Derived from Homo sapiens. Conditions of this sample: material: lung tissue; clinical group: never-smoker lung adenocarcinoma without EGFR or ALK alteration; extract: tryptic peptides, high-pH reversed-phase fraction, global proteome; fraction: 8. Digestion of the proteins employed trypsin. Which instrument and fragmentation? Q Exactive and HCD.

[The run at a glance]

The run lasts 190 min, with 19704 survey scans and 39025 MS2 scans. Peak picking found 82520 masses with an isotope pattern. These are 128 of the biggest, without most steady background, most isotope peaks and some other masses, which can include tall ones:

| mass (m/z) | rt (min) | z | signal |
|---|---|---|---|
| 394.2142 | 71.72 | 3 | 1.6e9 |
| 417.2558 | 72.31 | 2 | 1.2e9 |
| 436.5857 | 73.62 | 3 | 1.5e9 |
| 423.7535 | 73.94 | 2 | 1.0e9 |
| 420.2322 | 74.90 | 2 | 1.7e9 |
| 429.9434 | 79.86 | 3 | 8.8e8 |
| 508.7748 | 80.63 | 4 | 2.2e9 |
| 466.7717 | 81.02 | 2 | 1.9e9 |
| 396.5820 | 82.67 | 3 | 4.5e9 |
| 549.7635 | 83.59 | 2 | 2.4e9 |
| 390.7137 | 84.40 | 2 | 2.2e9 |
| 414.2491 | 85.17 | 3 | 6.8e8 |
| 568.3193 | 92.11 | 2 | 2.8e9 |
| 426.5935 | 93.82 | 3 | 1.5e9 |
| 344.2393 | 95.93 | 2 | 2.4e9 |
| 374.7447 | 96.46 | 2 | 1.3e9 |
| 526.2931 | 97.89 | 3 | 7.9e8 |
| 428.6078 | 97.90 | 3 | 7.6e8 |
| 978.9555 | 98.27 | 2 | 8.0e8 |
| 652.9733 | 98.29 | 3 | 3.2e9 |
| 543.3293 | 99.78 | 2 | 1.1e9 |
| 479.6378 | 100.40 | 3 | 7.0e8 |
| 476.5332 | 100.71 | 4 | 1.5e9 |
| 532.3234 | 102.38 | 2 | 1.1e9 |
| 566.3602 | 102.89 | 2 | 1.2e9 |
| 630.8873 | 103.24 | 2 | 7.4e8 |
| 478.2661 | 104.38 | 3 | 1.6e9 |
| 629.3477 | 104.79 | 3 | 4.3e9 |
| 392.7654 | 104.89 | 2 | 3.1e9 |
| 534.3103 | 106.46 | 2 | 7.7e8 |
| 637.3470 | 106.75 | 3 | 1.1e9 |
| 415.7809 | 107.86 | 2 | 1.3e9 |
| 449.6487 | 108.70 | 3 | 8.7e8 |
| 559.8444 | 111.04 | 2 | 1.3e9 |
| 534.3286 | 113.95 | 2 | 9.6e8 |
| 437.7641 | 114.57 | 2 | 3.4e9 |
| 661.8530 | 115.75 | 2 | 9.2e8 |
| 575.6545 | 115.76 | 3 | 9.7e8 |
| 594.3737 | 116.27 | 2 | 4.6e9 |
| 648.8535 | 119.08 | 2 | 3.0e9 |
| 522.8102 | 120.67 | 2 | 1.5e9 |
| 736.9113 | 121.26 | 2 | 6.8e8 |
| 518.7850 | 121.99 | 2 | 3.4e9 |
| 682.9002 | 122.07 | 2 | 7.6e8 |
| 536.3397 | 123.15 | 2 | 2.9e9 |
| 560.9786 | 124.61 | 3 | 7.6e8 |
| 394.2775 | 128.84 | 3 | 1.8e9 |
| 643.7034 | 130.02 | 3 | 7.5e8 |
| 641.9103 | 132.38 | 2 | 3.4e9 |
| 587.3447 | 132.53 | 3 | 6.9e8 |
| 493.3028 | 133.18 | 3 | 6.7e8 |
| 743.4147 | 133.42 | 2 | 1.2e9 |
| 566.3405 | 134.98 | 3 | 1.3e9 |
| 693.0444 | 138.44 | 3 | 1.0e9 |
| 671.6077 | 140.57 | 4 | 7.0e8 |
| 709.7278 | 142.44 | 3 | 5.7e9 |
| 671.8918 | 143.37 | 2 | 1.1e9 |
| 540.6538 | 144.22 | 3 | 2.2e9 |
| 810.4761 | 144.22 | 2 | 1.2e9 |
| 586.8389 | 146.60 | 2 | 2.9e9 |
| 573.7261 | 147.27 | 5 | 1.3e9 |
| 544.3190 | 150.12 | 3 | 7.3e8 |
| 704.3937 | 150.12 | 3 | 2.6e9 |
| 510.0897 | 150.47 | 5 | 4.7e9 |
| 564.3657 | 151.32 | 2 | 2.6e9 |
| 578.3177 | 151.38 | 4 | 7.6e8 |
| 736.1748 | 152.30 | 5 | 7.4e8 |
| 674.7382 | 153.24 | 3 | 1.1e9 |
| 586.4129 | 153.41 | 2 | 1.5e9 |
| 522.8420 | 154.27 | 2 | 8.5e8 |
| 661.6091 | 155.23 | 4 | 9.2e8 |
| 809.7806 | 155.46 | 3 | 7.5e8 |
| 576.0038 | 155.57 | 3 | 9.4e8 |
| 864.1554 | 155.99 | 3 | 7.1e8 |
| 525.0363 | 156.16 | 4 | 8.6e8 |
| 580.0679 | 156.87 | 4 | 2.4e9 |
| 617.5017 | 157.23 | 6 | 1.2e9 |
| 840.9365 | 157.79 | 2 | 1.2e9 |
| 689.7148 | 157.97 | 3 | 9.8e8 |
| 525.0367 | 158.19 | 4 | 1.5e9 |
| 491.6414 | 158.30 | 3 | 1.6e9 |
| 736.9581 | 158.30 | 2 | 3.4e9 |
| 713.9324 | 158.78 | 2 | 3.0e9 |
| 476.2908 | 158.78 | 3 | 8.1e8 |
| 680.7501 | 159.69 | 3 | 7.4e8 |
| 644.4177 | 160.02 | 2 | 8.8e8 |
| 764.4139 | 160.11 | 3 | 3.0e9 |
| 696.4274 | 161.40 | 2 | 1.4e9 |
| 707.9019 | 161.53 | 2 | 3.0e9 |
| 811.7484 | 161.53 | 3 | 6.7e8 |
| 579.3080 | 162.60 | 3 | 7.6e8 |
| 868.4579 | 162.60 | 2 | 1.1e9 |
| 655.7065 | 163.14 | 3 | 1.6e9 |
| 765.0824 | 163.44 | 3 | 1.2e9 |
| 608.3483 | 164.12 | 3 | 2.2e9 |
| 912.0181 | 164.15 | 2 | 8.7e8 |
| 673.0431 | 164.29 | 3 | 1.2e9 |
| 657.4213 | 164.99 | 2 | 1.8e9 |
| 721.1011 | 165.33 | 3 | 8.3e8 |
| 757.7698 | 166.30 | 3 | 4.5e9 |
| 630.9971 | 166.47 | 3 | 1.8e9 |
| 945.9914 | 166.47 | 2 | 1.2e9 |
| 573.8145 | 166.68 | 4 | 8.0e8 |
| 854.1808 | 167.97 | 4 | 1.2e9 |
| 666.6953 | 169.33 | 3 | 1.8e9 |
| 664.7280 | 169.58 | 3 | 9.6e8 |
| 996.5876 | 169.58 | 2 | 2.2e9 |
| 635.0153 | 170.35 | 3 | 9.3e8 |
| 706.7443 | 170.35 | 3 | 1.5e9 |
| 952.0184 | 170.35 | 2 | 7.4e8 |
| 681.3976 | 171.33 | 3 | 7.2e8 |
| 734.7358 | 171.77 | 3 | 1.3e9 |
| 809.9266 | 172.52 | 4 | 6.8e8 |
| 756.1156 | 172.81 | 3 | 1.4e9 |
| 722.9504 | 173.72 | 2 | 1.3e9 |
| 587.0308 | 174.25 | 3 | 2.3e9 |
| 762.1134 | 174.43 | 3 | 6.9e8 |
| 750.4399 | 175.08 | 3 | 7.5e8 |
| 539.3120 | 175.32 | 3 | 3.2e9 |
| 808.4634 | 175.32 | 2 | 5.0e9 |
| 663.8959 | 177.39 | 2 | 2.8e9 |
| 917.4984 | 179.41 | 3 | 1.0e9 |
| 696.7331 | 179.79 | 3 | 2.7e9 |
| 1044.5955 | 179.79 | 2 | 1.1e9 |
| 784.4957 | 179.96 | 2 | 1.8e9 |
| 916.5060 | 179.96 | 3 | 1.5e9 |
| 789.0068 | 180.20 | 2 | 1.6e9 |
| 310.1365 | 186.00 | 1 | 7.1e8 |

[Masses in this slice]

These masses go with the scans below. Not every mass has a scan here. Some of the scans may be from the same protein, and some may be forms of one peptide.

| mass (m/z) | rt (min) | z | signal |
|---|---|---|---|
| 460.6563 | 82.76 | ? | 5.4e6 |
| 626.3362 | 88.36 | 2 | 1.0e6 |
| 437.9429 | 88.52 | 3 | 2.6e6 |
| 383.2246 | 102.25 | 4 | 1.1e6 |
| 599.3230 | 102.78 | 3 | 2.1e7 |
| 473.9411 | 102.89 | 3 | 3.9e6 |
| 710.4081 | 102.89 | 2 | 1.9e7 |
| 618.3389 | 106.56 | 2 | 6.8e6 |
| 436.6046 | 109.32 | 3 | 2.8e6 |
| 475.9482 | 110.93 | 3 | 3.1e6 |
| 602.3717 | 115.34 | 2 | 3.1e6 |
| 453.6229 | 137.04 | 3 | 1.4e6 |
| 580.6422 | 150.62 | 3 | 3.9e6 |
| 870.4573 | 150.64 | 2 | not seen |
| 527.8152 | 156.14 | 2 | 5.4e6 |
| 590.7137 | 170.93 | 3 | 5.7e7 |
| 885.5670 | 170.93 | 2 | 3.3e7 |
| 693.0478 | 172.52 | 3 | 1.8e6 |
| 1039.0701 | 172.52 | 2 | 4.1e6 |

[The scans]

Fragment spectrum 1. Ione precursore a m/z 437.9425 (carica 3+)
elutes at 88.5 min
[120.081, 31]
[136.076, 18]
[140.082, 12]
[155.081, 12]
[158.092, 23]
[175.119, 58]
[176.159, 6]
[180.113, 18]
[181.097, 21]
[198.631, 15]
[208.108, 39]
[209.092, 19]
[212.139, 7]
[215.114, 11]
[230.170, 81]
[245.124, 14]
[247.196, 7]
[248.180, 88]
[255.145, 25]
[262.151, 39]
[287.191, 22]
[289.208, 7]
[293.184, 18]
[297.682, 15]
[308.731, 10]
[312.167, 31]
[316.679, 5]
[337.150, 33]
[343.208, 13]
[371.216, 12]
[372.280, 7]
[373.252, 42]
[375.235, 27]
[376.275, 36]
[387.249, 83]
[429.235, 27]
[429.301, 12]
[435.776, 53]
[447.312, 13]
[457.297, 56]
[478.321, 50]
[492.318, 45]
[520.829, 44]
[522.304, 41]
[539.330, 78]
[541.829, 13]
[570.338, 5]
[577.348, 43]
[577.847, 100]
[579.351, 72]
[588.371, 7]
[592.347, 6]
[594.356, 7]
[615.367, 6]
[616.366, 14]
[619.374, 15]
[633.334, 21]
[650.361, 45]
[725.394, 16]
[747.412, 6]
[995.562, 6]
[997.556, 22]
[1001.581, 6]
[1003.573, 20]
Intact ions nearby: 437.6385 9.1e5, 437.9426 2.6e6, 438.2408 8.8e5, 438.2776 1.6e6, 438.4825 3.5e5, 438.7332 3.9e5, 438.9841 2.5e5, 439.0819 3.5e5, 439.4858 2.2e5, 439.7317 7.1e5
Suggested sequence: [TMT6plex]-K[TMT6plex]GEPLGPR [almost certain, 99%]
Fragment matches: 387.249 (b3 2+), 230.170 (cleaved tag), 539.330 (y5), 175.119 (y1), 435.776 (b4 2+), 492.318 (b5 2+), 650.361 (y6-H2O), 520.829 (b6 2+), 522.304 (y5-NH3), 312.167 (y3-NH3), 255.145 (y2-NH3), 158.092 (y1-NH3), 725.394 (y7)

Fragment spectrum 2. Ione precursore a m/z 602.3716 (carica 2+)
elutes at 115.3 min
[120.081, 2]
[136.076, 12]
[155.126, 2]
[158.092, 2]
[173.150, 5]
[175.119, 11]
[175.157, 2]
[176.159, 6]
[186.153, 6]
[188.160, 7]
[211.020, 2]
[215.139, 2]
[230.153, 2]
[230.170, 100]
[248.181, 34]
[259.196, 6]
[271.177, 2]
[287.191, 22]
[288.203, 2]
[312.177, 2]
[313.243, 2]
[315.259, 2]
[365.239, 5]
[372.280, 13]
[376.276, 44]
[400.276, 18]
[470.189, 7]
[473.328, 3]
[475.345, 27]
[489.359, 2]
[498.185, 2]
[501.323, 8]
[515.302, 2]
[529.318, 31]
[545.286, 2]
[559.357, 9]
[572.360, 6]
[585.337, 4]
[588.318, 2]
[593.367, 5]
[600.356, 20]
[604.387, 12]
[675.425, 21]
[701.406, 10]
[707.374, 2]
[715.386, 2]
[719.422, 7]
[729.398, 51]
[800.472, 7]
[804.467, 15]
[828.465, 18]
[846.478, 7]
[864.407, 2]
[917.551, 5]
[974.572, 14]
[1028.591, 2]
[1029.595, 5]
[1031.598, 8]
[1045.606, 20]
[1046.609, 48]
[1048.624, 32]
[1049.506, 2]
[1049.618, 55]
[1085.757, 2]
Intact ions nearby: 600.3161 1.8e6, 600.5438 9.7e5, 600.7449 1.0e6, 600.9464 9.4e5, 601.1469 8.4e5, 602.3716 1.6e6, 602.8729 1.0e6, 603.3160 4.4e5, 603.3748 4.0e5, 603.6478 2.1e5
Suggested sequence: [TMT6plex]-GLEAEVK[TMT6plex] [almost certain, 99%]
Fragment matches: 230.170 (cleaved tag), 729.398 (b5), 376.276 (y1), 529.318 (b3), 475.345 (y2), 287.191 (b1), 675.425 (y4), 600.356 (b4), 828.465 (b6), 400.276 (b2), 804.467 (y5), 372.280 (a2), 604.387 (y3), 701.406 (a5), 501.323 (a3), 800.472 (a6), 259.196 (a1), 572.360 (a4), 593.367 (p-H2O 2+), 917.551 (y6)

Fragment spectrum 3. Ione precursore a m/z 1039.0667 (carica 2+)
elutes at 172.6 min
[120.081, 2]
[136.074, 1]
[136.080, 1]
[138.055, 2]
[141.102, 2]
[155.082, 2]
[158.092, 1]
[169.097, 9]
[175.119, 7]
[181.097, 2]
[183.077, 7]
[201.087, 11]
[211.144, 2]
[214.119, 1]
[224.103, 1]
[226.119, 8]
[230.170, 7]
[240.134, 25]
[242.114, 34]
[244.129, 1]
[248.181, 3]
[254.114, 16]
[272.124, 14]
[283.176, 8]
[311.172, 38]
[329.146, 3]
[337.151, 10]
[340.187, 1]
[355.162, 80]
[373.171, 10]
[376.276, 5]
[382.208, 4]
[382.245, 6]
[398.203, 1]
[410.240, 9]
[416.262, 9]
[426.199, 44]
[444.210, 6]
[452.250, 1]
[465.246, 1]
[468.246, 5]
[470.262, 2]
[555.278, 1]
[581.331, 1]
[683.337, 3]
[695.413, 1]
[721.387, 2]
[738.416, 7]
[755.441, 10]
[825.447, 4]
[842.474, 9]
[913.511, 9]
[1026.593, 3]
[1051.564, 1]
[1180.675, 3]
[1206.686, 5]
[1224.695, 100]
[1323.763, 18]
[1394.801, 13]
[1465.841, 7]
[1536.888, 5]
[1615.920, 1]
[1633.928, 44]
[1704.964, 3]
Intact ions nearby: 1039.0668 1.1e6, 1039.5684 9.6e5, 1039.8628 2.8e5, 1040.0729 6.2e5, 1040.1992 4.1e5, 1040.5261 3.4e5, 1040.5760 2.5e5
Suggested sequence: [Acetyl]-ASATAPAAAVPTLASPLEQLR [almost certain, 99%]
Fragment matches: 1224.695 (y11), 355.162 (b4-H2O), 426.199 (b5-H2O), 1633.928 (y16), 311.172 (int APAA), 240.134 (int APA), 1323.763 (y12), 254.114 (b3-H2O), 272.124 (b3), 1394.801 (y13), 201.087 (b2), 755.441 (y6), 373.171 (b4), 169.097 (int AP), 842.474 (y7), 410.240 (int PAAAV), 416.262 (y3), 913.511 (y8), 175.119 (y1), 738.416 (y6-NH3), 183.077 (b2-H2O), 1465.841 (y14), 444.210 (b5), 1206.686 (y11-H2O), 468.246 (int PLEQ), 1536.888 (y15), 825.447 (y7-NH3), 1026.593 (y9), 1704.964 (y17), 683.337 (b8), 141.102 (int AP-CO), 470.262 (int PTLAS), 211.144 (int PL), 340.187 (int PLE), 214.119 (int AAA), 1615.920 (y16-H2O), 581.331 (int PLEQL), 158.092 (y1-NH3), 244.129 (a3)

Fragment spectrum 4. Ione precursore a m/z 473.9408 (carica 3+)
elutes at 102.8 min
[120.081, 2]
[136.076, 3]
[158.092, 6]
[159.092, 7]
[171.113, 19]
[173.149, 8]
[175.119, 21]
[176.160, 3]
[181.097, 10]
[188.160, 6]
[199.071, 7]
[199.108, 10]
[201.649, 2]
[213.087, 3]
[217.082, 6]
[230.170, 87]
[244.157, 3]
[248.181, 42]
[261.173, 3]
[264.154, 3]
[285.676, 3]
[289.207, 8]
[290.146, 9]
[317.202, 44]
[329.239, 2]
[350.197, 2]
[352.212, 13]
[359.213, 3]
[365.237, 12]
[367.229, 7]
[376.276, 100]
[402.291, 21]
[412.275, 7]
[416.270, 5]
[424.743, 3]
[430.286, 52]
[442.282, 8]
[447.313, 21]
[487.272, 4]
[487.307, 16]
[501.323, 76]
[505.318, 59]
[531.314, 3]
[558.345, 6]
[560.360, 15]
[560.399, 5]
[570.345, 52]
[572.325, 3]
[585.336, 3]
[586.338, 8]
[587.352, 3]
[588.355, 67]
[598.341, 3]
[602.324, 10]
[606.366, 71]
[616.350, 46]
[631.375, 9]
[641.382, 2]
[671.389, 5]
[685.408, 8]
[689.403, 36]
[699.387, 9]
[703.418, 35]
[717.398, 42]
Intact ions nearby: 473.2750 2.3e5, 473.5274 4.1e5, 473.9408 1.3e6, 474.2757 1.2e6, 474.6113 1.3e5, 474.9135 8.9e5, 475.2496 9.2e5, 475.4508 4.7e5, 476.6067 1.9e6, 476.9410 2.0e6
Suggested sequence: [TMT6plex]-SIASEPTEK[TMT6plex] [almost certain, 99%]
Fragment matches: 376.276 (y1), 230.170 (cleaved tag), 501.323 (b3), 606.366 (y3), 588.355 (b4), 505.318 (y2), 430.286 (b2), 570.345 (b4-H2O), 317.202 (b1), 717.398 (b5), 689.403 (a5), 703.418 (y4), 402.291 (a2), 171.113 (int PT-CO), 487.307 (y2-H2O), 560.360 (a4), 352.212 (y4 2+), 181.097 (int PT-H2O), 199.108 (int PT), 699.387 (b5-H2O), 289.207 (a1), 685.408 (y4-H2O), 412.275 (b2-H2O), 199.071 (int SE-H2O), 217.082 (int SE), 244.157 (y2-H2O 2+)

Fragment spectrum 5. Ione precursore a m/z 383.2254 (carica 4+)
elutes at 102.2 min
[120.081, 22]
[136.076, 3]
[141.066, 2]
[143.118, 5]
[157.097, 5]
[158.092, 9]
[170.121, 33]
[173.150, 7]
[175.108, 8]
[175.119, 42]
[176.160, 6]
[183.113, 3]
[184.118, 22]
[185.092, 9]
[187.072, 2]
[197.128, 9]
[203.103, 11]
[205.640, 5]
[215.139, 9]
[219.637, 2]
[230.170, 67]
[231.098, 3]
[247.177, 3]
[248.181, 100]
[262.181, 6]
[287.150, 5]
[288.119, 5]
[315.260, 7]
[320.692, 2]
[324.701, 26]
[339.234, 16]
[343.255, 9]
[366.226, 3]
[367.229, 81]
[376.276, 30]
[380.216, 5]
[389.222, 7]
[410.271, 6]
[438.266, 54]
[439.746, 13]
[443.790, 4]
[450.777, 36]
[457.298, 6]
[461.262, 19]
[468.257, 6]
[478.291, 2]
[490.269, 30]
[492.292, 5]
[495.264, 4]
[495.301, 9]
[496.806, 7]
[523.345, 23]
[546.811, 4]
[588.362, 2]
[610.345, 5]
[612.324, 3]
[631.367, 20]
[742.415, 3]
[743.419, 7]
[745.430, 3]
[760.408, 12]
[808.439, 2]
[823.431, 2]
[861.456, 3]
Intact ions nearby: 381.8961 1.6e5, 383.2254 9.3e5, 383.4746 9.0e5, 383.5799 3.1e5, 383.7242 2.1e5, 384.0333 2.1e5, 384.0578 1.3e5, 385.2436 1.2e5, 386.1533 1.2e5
Suggested sequence: [TMT6plex]-HALTTEGIFRR [almost certain, 99%]
Fragment matches: 367.229 (b1), 230.170 (cleaved tag), 438.266 (b2), 175.119 (y1), 490.269 (y8 2+), 324.701 (y5 2+), 120.081 (immonium F), 184.118 (b1 2+), 631.367 (y5-NH3), 461.262 (y3-NH3), 339.234 (a1), 439.746 (y7 2+), 760.408 (y6-NH3), 203.103 (int TT), 197.128 (int LT-H2O), 158.092 (y1-NH3), 215.139 (int LT), 185.092 (int TT-H2O), 175.108 (int TT-CO), 389.222 (y6 2+), 410.271 (a2), 288.119 (int TEG), 380.216 (y6-H2O 2+), 546.811 (y9 2+), 231.098 (int TE), 861.456 (y7-NH3), 478.291 (y3), 187.072 (int EG), 219.637 (b2 2+)

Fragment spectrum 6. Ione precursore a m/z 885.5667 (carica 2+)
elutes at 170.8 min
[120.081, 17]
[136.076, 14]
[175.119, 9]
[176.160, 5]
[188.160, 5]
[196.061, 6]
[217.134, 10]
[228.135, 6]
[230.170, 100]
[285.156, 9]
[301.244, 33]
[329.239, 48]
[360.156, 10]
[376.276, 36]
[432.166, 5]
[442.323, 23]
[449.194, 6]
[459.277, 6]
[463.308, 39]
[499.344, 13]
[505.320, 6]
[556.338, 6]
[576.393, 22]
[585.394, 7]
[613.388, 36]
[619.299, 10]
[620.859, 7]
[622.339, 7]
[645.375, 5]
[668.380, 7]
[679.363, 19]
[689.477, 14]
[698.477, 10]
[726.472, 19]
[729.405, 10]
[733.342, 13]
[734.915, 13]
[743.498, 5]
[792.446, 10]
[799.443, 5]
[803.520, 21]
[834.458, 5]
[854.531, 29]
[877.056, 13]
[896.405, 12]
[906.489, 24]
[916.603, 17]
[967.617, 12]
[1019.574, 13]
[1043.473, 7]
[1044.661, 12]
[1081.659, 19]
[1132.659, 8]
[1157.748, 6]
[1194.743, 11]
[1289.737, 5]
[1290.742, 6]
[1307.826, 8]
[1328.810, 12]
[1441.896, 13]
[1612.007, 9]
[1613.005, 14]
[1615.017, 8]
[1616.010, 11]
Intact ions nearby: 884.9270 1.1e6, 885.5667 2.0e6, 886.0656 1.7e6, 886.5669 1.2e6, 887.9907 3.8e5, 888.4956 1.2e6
Suggested sequence: [TMT6plex]-VLGNLQLNLLSK[TMT6plex] [almost certain, 99%]
Fragment matches: 230.170 (cleaved tag), 329.239 (b1), 463.308 (y2), 376.276 (y1), 613.388 (b4), 301.244 (a1), 854.531 (b6), 442.323 (b2), 576.393 (y3), 803.520 (y5), 726.472 (b5), 1081.659 (b8), 916.603 (y6), 689.477 (y4), 499.344 (b3), 1441.896 (y11), 877.056 (p-NH3 2+), 967.617 (b7), 1328.810 (y10), 1044.661 (y7), 1194.743 (b9), 698.477 (a5), 285.156 (int LGN), 1307.826 (b10), 585.394 (a4), 1157.748 (y8), 228.135 (int NL)

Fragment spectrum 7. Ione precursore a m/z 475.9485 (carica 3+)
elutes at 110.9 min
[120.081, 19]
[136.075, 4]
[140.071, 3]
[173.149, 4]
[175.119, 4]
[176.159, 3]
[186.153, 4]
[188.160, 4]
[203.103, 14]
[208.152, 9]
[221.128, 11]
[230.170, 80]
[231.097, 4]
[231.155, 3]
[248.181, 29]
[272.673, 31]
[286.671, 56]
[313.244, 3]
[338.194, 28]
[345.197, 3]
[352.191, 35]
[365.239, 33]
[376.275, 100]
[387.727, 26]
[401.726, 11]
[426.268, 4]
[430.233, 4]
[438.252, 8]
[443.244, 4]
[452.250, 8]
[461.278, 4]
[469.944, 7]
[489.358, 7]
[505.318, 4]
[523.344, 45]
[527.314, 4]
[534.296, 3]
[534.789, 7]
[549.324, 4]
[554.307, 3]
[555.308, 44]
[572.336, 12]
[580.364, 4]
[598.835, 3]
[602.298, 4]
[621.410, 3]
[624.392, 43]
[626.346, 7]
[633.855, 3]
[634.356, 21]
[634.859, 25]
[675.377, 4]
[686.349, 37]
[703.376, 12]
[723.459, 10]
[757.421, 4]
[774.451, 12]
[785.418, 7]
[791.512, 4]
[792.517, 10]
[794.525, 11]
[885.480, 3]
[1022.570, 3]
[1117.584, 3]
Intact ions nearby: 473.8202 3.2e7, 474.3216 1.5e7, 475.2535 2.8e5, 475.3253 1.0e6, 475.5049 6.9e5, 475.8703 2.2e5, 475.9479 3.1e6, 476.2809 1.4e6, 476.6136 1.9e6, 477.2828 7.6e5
Suggested sequence: [TMT6plex]-RGEMVTFK[TMT6plex] [almost certain, 99%]
Fragment matches: 376.275 (y1), 230.170 (cleaved tag), 286.671 (b3 2+), 523.344 (y2), 555.308 (b3-NH3), 624.392 (y3), 686.349 (b4-NH3), 352.191 (b4 2+), 120.081 (immonium F), 703.376 (b4), 572.336 (b3), 401.726 (b5 2+), 723.459 (y4), 452.250 (b6 2+), 785.418 (b5-NH3), 469.944 (p-H2O 3+), 426.268 (b2-NH3), 675.377 (a4), 443.244 (b6-H2O 2+), 885.480 (b6-H2O)

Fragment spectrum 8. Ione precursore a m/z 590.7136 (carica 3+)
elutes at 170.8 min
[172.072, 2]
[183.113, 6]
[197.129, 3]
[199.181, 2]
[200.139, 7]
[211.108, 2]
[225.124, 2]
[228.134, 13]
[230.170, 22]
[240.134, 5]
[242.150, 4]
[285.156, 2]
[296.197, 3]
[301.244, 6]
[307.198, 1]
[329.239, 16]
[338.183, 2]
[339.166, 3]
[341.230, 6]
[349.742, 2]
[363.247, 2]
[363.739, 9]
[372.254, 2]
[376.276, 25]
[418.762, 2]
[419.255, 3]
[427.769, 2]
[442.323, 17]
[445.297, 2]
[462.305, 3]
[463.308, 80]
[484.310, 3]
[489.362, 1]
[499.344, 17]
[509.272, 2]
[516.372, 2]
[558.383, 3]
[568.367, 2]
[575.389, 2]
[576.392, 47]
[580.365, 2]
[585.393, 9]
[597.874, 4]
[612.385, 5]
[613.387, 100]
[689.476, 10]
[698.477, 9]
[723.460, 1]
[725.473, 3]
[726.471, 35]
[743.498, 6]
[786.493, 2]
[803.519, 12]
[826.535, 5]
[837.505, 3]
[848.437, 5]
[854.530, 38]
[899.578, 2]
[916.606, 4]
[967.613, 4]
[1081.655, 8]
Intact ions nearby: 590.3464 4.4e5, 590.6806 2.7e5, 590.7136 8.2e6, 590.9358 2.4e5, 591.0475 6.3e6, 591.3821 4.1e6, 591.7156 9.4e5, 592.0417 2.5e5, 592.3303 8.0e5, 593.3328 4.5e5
The same neutral mass as scan 6, at another charge and at about the same time. The peaks in common include that scan's b7, b8, y1, y2, y3, y4, y5 and y6.
Suggested sequence: [TMT6plex]-VLGNLQLNLLSK[TMT6plex] [almost certain, 99%]
Fragment matches: 613.387 (b4), 463.308 (y2), 576.392 (y3), 854.530 (b6), 726.471 (b5), 376.276 (y1), 230.170 (cleaved tag), 499.344 (b3), 442.323 (b2), 329.239 (b1), 228.134 (int NL), 803.519 (y5), 689.476 (y4), 698.477 (a5), 585.393 (a4), 1081.655 (b8), 200.139 (int NL-CO), 301.244 (a1), 826.535 (a6), 242.150 (int LQ), 967.613 (b7), 916.606 (y6), 837.505 (b6-NH3), 558.383 (y3-H2O), 786.493 (y5-NH3), 445.297 (y2-H2O), 899.578 (y6-NH3), 172.072 (int GN), 285.156 (int LGN)

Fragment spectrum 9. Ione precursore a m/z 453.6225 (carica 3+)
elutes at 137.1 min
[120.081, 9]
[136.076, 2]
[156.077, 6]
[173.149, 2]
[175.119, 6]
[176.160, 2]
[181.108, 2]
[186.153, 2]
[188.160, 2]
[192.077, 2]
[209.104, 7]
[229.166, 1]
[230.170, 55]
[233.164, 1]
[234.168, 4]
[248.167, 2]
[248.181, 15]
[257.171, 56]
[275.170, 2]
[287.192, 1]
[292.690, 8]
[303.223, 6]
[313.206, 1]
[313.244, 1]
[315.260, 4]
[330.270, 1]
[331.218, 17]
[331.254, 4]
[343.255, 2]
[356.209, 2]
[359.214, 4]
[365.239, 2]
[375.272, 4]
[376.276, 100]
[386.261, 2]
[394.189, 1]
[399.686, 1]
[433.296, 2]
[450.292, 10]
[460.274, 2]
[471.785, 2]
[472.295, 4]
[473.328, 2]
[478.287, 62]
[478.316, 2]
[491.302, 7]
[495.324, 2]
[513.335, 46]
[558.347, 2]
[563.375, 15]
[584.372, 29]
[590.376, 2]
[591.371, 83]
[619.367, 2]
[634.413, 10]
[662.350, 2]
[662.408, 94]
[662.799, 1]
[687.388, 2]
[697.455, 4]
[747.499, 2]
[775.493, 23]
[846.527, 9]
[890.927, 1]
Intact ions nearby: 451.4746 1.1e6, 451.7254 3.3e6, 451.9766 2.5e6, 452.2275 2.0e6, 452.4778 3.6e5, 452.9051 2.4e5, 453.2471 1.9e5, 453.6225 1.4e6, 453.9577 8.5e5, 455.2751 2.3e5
Suggested sequence: [TMT6plex]-TFLALAHK[TMT6plex] [almost certain, 99%]
Fragment matches: 376.276 (y1), 662.408 (b4), 591.371 (b3), 478.287 (b2), 257.171 (y2 2+), 230.170 (cleaved tag), 513.335 (y2), 584.372 (y3), 775.493 (b5), 331.218 (b1), 563.375 (a3), 450.292 (a2), 634.413 (a4), 846.527 (b6), 120.081 (immonium F), 292.690 (y3 2+), 209.104 (int AH), 303.223 (a1), 697.455 (y4), 460.274 (b2-H2O), 747.499 (a5), 181.108 (int AH-CO), 495.324 (y2-H2O)

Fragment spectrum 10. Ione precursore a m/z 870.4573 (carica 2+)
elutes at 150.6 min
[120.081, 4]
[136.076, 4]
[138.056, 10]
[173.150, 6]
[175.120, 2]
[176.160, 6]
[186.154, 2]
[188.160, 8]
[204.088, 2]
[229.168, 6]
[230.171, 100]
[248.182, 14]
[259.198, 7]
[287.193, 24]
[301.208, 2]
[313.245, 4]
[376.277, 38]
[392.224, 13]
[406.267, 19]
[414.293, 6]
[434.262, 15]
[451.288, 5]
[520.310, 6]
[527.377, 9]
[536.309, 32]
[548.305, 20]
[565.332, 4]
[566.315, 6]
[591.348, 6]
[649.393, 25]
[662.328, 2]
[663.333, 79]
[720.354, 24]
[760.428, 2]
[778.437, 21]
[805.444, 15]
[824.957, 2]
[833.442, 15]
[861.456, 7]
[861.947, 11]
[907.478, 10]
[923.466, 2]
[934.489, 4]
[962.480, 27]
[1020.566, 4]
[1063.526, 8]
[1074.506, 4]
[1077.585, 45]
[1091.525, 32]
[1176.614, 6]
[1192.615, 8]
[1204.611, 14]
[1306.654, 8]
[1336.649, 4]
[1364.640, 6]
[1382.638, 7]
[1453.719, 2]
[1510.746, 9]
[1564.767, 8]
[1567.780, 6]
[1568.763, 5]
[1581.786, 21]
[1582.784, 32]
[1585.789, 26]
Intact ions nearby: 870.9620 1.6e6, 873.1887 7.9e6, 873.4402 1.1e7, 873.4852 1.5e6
Suggested sequence: [TMT6plex]-GFNDGLEELC[Carbamidomethyl]K[TMT6plex] [almost certain, 99%]
Fragment matches: 230.171 (cleaved tag), 663.333 (b4), 1077.585 (y7), 376.277 (y1), 536.309 (y2), 1091.525 (b8), 962.480 (b7), 649.393 (y3), 720.354 (b5), 287.193 (b1), 778.437 (y4), 548.305 (b3), 406.267 (a2), 833.442 (b6), 434.262 (b2), 805.444 (a6), 1204.611 (b9), 861.947 (p-NH3 2+), 907.478 (y5), 1306.654 (y9), 1063.526 (a8), 1192.615 (y8), 861.456 (p-H2O 2+), 259.198 (a1), 520.310 (a3), 1176.614 (a9), 1364.640 (b10), 934.489 (a7), 1074.506 (b8-NH3), 1020.566 (y6), 120.081 (immonium F), 1336.649 (a10), 1453.719 (y10), 760.428 (y4-H2O)

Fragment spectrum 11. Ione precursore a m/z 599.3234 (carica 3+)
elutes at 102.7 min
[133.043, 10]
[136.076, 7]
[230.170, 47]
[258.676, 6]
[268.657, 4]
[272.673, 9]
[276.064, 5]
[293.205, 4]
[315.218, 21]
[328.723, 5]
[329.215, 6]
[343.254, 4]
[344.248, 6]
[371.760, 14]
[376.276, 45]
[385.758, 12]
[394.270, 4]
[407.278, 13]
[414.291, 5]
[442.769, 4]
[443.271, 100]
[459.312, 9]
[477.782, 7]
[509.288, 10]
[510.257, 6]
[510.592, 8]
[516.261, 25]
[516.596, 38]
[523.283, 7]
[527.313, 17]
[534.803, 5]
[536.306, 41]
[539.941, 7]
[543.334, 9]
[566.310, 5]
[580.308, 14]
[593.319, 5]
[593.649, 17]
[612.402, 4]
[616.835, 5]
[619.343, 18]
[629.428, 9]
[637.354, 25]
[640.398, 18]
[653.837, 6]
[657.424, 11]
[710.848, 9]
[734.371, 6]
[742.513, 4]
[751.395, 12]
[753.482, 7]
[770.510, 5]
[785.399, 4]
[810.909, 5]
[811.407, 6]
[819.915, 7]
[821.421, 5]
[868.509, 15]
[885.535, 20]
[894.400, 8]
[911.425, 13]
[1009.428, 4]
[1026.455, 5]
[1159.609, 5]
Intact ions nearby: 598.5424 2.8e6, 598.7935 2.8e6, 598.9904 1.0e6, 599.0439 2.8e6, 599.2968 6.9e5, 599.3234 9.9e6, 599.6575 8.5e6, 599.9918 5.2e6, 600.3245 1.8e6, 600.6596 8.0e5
Suggested sequence: [TMT6plex]-RGTILDC[Carbamidomethyl]NTC[Carbamidomethyl]K[TMT6plex] [almost certain, 99%]
Fragment matches: 443.271 (b6 2+), 230.170 (cleaved tag), 376.276 (y1), 536.306 (y2), 637.354 (y3), 885.535 (b6), 640.398 (b4-NH3), 619.343 (y3-H2O), 527.313 (b3-NH3), 593.649 (p-NH3 3+), 868.509 (b6-NH3), 580.308 (b8 2+), 911.425 (y5), 751.395 (y4), 385.758 (b5 2+), 657.424 (b4), 133.043 (immonium C(cam)), 710.848 (b10 2+), 272.673 (b3 2+), 629.428 (a4), 894.400 (y5-NH3), 753.482 (b5-NH3), 523.283 (b7 2+), 329.215 (b4 2+), 734.371 (y4-NH3), 770.510 (b5), 1026.455 (y6), 276.064 (int DC[Carbamidomethyl]), 1159.609 (b8), 593.319 (p-H2O 3+), 742.513 (a5), 1009.428 (y6-NH3), 268.657 (y2 2+)

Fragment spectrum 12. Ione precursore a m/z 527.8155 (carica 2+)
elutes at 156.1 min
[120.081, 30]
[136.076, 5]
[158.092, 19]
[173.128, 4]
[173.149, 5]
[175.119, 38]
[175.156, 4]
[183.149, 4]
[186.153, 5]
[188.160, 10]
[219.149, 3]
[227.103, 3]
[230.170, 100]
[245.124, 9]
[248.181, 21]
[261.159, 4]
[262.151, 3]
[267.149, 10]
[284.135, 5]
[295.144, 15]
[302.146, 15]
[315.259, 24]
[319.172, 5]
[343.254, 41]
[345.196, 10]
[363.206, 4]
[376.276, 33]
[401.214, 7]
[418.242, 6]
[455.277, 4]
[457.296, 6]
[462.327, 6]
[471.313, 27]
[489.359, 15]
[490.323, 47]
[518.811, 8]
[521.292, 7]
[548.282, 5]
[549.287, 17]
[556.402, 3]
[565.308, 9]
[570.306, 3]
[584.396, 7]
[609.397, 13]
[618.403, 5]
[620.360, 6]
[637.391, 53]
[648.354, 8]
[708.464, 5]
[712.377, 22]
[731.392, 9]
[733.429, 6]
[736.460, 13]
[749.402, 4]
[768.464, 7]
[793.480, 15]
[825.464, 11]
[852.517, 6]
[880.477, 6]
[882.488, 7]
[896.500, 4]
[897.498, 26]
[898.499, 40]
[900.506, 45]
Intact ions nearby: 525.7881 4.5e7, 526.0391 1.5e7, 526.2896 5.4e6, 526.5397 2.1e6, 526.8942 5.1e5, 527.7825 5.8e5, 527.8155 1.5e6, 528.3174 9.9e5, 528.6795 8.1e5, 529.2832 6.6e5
Suggested sequence: [TMT6plex]-LFFVGSR [almost certain, 99%]
Fragment matches: 230.170 (cleaved tag), 637.391 (b3), 490.323 (b2), 343.254 (b1), 175.119 (y1), 120.081 (immonium F), 315.259 (a1), 712.377 (y6), 158.092 (y1-NH3), 793.480 (b5), 295.144 (int FF), 302.146 (y3-NH3), 736.460 (b4), 609.397 (a3), 267.149 (int FF-CO), 565.308 (y5), 245.124 (y2-NH3), 518.811 (p-H2O 2+), 401.214 (y4-NH3), 418.242 (y4), 462.327 (a2), 548.282 (y5-NH3), 708.464 (a4), 319.172 (y3), 262.151 (y2)

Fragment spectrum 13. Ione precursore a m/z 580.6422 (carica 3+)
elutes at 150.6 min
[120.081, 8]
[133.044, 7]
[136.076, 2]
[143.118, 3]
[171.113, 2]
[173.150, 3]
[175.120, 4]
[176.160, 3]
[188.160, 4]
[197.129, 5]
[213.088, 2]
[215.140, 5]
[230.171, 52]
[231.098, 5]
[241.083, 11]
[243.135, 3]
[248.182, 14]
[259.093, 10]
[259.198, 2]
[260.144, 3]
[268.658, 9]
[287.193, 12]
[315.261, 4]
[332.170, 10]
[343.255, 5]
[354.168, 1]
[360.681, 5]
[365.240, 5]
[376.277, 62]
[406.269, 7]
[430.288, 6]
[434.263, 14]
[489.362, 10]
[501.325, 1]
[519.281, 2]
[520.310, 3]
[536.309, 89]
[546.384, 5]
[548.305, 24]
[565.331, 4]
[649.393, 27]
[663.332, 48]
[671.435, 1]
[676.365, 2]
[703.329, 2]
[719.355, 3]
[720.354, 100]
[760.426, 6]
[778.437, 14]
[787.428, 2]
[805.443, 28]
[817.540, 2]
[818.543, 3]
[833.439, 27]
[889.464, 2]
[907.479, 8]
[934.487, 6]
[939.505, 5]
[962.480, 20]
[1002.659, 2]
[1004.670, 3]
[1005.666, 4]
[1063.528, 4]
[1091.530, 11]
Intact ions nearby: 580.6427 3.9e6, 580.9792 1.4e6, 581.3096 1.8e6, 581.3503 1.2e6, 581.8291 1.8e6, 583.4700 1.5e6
Same neutral mass as scan 10, in a different charge state and at about the same time. Shared peaks include that scan's b6, b7, b8, y1, y2, y3, y4 and y5.
Suggested sequence: [TMT6plex]-GFNDGLEELC[Carbamidomethyl]K[TMT6plex] [almost certain, 99%]
Fragment matches: 720.354 (b5), 536.309 (y2), 376.277 (y1), 230.171 (cleaved tag), 663.332 (b4), 805.443 (a6), 649.393 (y3), 833.439 (b6), 548.305 (b3), 962.480 (b7), 434.263 (b2), 778.437 (y4), 287.193 (b1), 1091.530 (b8), 241.083 (int EE-H2O), 259.093 (int EE), 268.658 (y2 2+), 120.081 (immonium F), 907.479 (y5), 133.044 (immonium C(cam)), 406.269 (a2), 934.487 (a7), 760.426 (y4-H2O), 231.098 (int EE-CO), 215.140 (int LE-CO), 1063.528 (a8), 243.135 (int LE), 520.310 (a3), 143.118 (int GL-CO), 260.144 (y2-NH3 2+), 259.198 (a1), 519.281 (y2-NH3), 703.329 (b5-NH3), 171.113 (int GL), 889.464 (y5-H2O)

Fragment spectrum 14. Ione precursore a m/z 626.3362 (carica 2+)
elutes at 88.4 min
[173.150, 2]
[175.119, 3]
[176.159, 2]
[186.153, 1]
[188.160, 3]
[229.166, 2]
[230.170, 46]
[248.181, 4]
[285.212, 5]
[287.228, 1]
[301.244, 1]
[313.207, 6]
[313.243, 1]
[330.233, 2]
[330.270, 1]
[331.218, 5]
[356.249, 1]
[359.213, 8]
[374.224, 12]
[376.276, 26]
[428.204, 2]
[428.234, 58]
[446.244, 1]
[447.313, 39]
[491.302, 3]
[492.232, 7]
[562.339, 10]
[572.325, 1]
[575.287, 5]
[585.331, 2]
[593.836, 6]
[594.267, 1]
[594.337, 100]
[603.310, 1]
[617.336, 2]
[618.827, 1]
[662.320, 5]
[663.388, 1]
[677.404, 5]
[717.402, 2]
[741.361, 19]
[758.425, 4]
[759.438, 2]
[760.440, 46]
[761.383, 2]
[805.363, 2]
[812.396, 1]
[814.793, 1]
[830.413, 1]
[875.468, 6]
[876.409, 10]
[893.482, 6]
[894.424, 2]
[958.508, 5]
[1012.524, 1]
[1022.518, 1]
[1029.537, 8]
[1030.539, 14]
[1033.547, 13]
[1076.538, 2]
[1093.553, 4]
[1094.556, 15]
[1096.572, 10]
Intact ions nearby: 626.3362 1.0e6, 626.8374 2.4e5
Suggested sequence: [TMT6plex]-M[Oxidation]DPTDAK[TMT6plex] [almost certain, 99%]
Fragment matches: 594.337 (p-CH4SO 2+), 428.234 (b2-CH4SO), 230.170 (cleaved tag), 760.440 (y5), 447.313 (y2), 376.276 (y1), 741.361 (b5-CH4SO), 562.339 (y3), 492.232 (b2), 875.468 (y6), 805.363 (b5), 617.336 (p-H2O 2+), 663.388 (y4), 812.396 (b6-CH4SO)

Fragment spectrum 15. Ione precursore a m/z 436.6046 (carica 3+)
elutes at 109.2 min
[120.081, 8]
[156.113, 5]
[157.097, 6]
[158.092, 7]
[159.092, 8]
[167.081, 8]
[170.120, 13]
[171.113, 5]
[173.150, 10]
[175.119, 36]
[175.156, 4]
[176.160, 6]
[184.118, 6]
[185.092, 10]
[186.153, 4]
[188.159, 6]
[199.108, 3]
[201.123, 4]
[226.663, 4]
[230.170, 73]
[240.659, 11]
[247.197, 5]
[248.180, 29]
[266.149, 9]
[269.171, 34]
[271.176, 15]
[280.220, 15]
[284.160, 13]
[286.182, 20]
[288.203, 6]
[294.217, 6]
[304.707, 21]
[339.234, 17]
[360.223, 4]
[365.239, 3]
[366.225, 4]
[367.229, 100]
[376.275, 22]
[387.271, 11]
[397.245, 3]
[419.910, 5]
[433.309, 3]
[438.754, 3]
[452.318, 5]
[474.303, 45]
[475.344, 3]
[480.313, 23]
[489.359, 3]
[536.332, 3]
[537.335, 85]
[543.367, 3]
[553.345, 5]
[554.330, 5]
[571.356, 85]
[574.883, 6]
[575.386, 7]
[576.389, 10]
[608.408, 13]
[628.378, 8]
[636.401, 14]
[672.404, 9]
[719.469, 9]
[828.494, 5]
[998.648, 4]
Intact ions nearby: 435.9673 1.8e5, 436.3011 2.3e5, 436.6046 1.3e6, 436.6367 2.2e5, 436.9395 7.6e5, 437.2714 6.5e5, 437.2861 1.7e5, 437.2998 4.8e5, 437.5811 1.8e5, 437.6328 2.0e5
Suggested sequence: [TMT6plex]-HLGVTPSVIR [almost certain, 99%]
Fragment matches: 367.229 (b1), 537.335 (b3), 571.356 (y5), 230.170 (cleaved tag), 474.303 (y4), 175.119 (y1), 269.171 (b3 2+), 480.313 (b2), 286.182 (y5 2+), 339.234 (a1), 271.176 (y2-NH3), 636.401 (b4), 608.408 (a4), 284.160 (int PSV), 387.271 (y3), 240.659 (b2 2+), 185.092 (int PS), 266.149 (int PSV-H2O), 672.404 (y6), 167.081 (int PS-H2O), 158.092 (y1-NH3), 288.203 (y2), 157.097 (int GV), 184.118 (b1 2+), 554.330 (y5-NH3), 171.113 (int LG), 828.494 (y8), 452.318 (a2), 553.345 (y5-H2O), 360.223 (b5-H2O 2+), 201.123 (int VT), 397.245 (int PSVI), 199.108 (int TP)

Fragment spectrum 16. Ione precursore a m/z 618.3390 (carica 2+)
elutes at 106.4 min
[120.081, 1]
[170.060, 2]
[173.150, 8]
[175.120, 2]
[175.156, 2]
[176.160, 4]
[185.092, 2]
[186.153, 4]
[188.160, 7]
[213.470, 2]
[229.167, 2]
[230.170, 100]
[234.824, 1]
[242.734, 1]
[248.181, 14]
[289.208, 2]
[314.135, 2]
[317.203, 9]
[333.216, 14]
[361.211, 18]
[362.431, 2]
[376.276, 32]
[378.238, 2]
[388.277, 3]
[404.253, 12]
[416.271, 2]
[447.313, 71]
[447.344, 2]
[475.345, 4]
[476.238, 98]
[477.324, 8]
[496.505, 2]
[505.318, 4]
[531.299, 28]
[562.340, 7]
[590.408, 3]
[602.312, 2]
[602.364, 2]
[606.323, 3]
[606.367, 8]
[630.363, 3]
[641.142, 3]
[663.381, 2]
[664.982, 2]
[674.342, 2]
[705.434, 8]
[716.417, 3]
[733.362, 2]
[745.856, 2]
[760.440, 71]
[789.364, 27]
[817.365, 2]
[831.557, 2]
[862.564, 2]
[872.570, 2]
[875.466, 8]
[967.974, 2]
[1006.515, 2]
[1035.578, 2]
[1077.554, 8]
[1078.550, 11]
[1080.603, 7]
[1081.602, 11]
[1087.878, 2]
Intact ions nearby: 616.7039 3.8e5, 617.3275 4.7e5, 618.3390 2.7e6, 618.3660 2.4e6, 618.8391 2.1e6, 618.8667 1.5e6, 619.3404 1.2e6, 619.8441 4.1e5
Against scan 14, this peptide measures about 15.99 Da lighter. The peaks in common include that scan's y1, y2, y3, y4, y5 and y6. Moved by the same mass: that scan's b2 to 476.238, b5 to 789.364.
Suggested sequence: [TMT6plex]-MDPTDAK[TMT6plex] [almost certain, 99%]
Fragment matches: 230.170 (cleaved tag), 476.238 (b2), 447.313 (y2), 760.440 (y5), 376.276 (y1), 789.364 (b5), 361.211 (b1), 333.216 (a1), 875.466 (y6), 562.340 (y3), 674.342 (b4), 663.381 (y4), 314.135 (int DPT)
Likely interfering peptide: [TMT6plex]-SVDVTEK[TMT6plex] (2+, m/z 618.37): 416.271 (b2), 505.318 (y2), 531.299 (b3), 606.367 (y3), 630.363 (b4), 705.434 (y4)

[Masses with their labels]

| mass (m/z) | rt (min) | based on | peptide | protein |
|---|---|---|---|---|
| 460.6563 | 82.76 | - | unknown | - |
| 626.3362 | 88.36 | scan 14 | [TMT6plex]-M[Oxidation]DPTDAK[TMT6plex] | CDC37 |
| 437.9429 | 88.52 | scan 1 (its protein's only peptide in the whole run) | [TMT6plex]-K[TMT6plex]GEPLGPR | ARFGEF3 (rests on one peptide) |
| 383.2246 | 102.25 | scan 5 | [TMT6plex]-HALTTEGIFRR | ARHGAP1 |
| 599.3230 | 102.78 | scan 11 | [TMT6plex]-RGTILDC[Carbamidomethyl]NTC[Carbamidomethyl]K[TMT6plex] | ITGA1 |
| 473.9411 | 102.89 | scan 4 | [TMT6plex]-SIASEPTEK[TMT6plex] | ITGA1 |
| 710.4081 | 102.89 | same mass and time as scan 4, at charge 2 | [TMT6plex]-SIASEPTEK[TMT6plex] | ITGA1 |
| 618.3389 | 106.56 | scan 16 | [TMT6plex]-MDPTDAK[TMT6plex] | CDC37 |
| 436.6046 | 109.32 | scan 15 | [TMT6plex]-HLGVTPSVIR | TPP1 |
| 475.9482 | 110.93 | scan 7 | [TMT6plex]-RGEMVTFK[TMT6plex] | ITGA1 |
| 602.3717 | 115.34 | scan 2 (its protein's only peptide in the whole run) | [TMT6plex]-GLEAEVK[TMT6plex] | PLCB2 (rests on one peptide) |
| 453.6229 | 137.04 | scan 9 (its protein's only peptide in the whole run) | [TMT6plex]-TFLALAHK[TMT6plex] | COQ3 (rests on one peptide) |
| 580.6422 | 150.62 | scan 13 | [TMT6plex]-GFNDGLEELC[Carbamidomethyl]K[TMT6plex] | EXOC7 |
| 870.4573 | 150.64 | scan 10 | [TMT6plex]-GFNDGLEELC[Carbamidomethyl]K[TMT6plex] | EXOC7 |
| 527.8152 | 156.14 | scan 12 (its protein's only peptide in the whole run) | [TMT6plex]-LFFVGSR | SLC7A5 (or a close relative) (rests on one peptide) |
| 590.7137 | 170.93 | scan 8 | [TMT6plex]-VLGNLQLNLLSK[TMT6plex] | EXOC7 |
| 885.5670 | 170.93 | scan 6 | [TMT6plex]-VLGNLQLNLLSK[TMT6plex] | EXOC7 |
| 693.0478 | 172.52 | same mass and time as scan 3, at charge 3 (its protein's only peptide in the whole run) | [Acetyl]-ASATAPAAAVPTLASPLEQLR | CCNDBP1 (rests on one peptide) |
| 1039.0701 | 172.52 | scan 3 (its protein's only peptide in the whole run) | [Acetyl]-ASATAPAAAVPTLASPLEQLR | CCNDBP1 (rests on one peptide) |

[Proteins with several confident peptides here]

- Scans 4, 7 and 11: 3 peptides of Integrin alpha-1 (ITGA1, P56199). These scans cover residues 329-337, 895-902 and 1056-1066 of its 1179 residues.
- Scans 6, 8, 10 and 13: 2 peptides of Exocyst complex component 7 (EXOC7, Q9UPT5). These scans cover residues 552-563 and 658-668 of its 735 residues.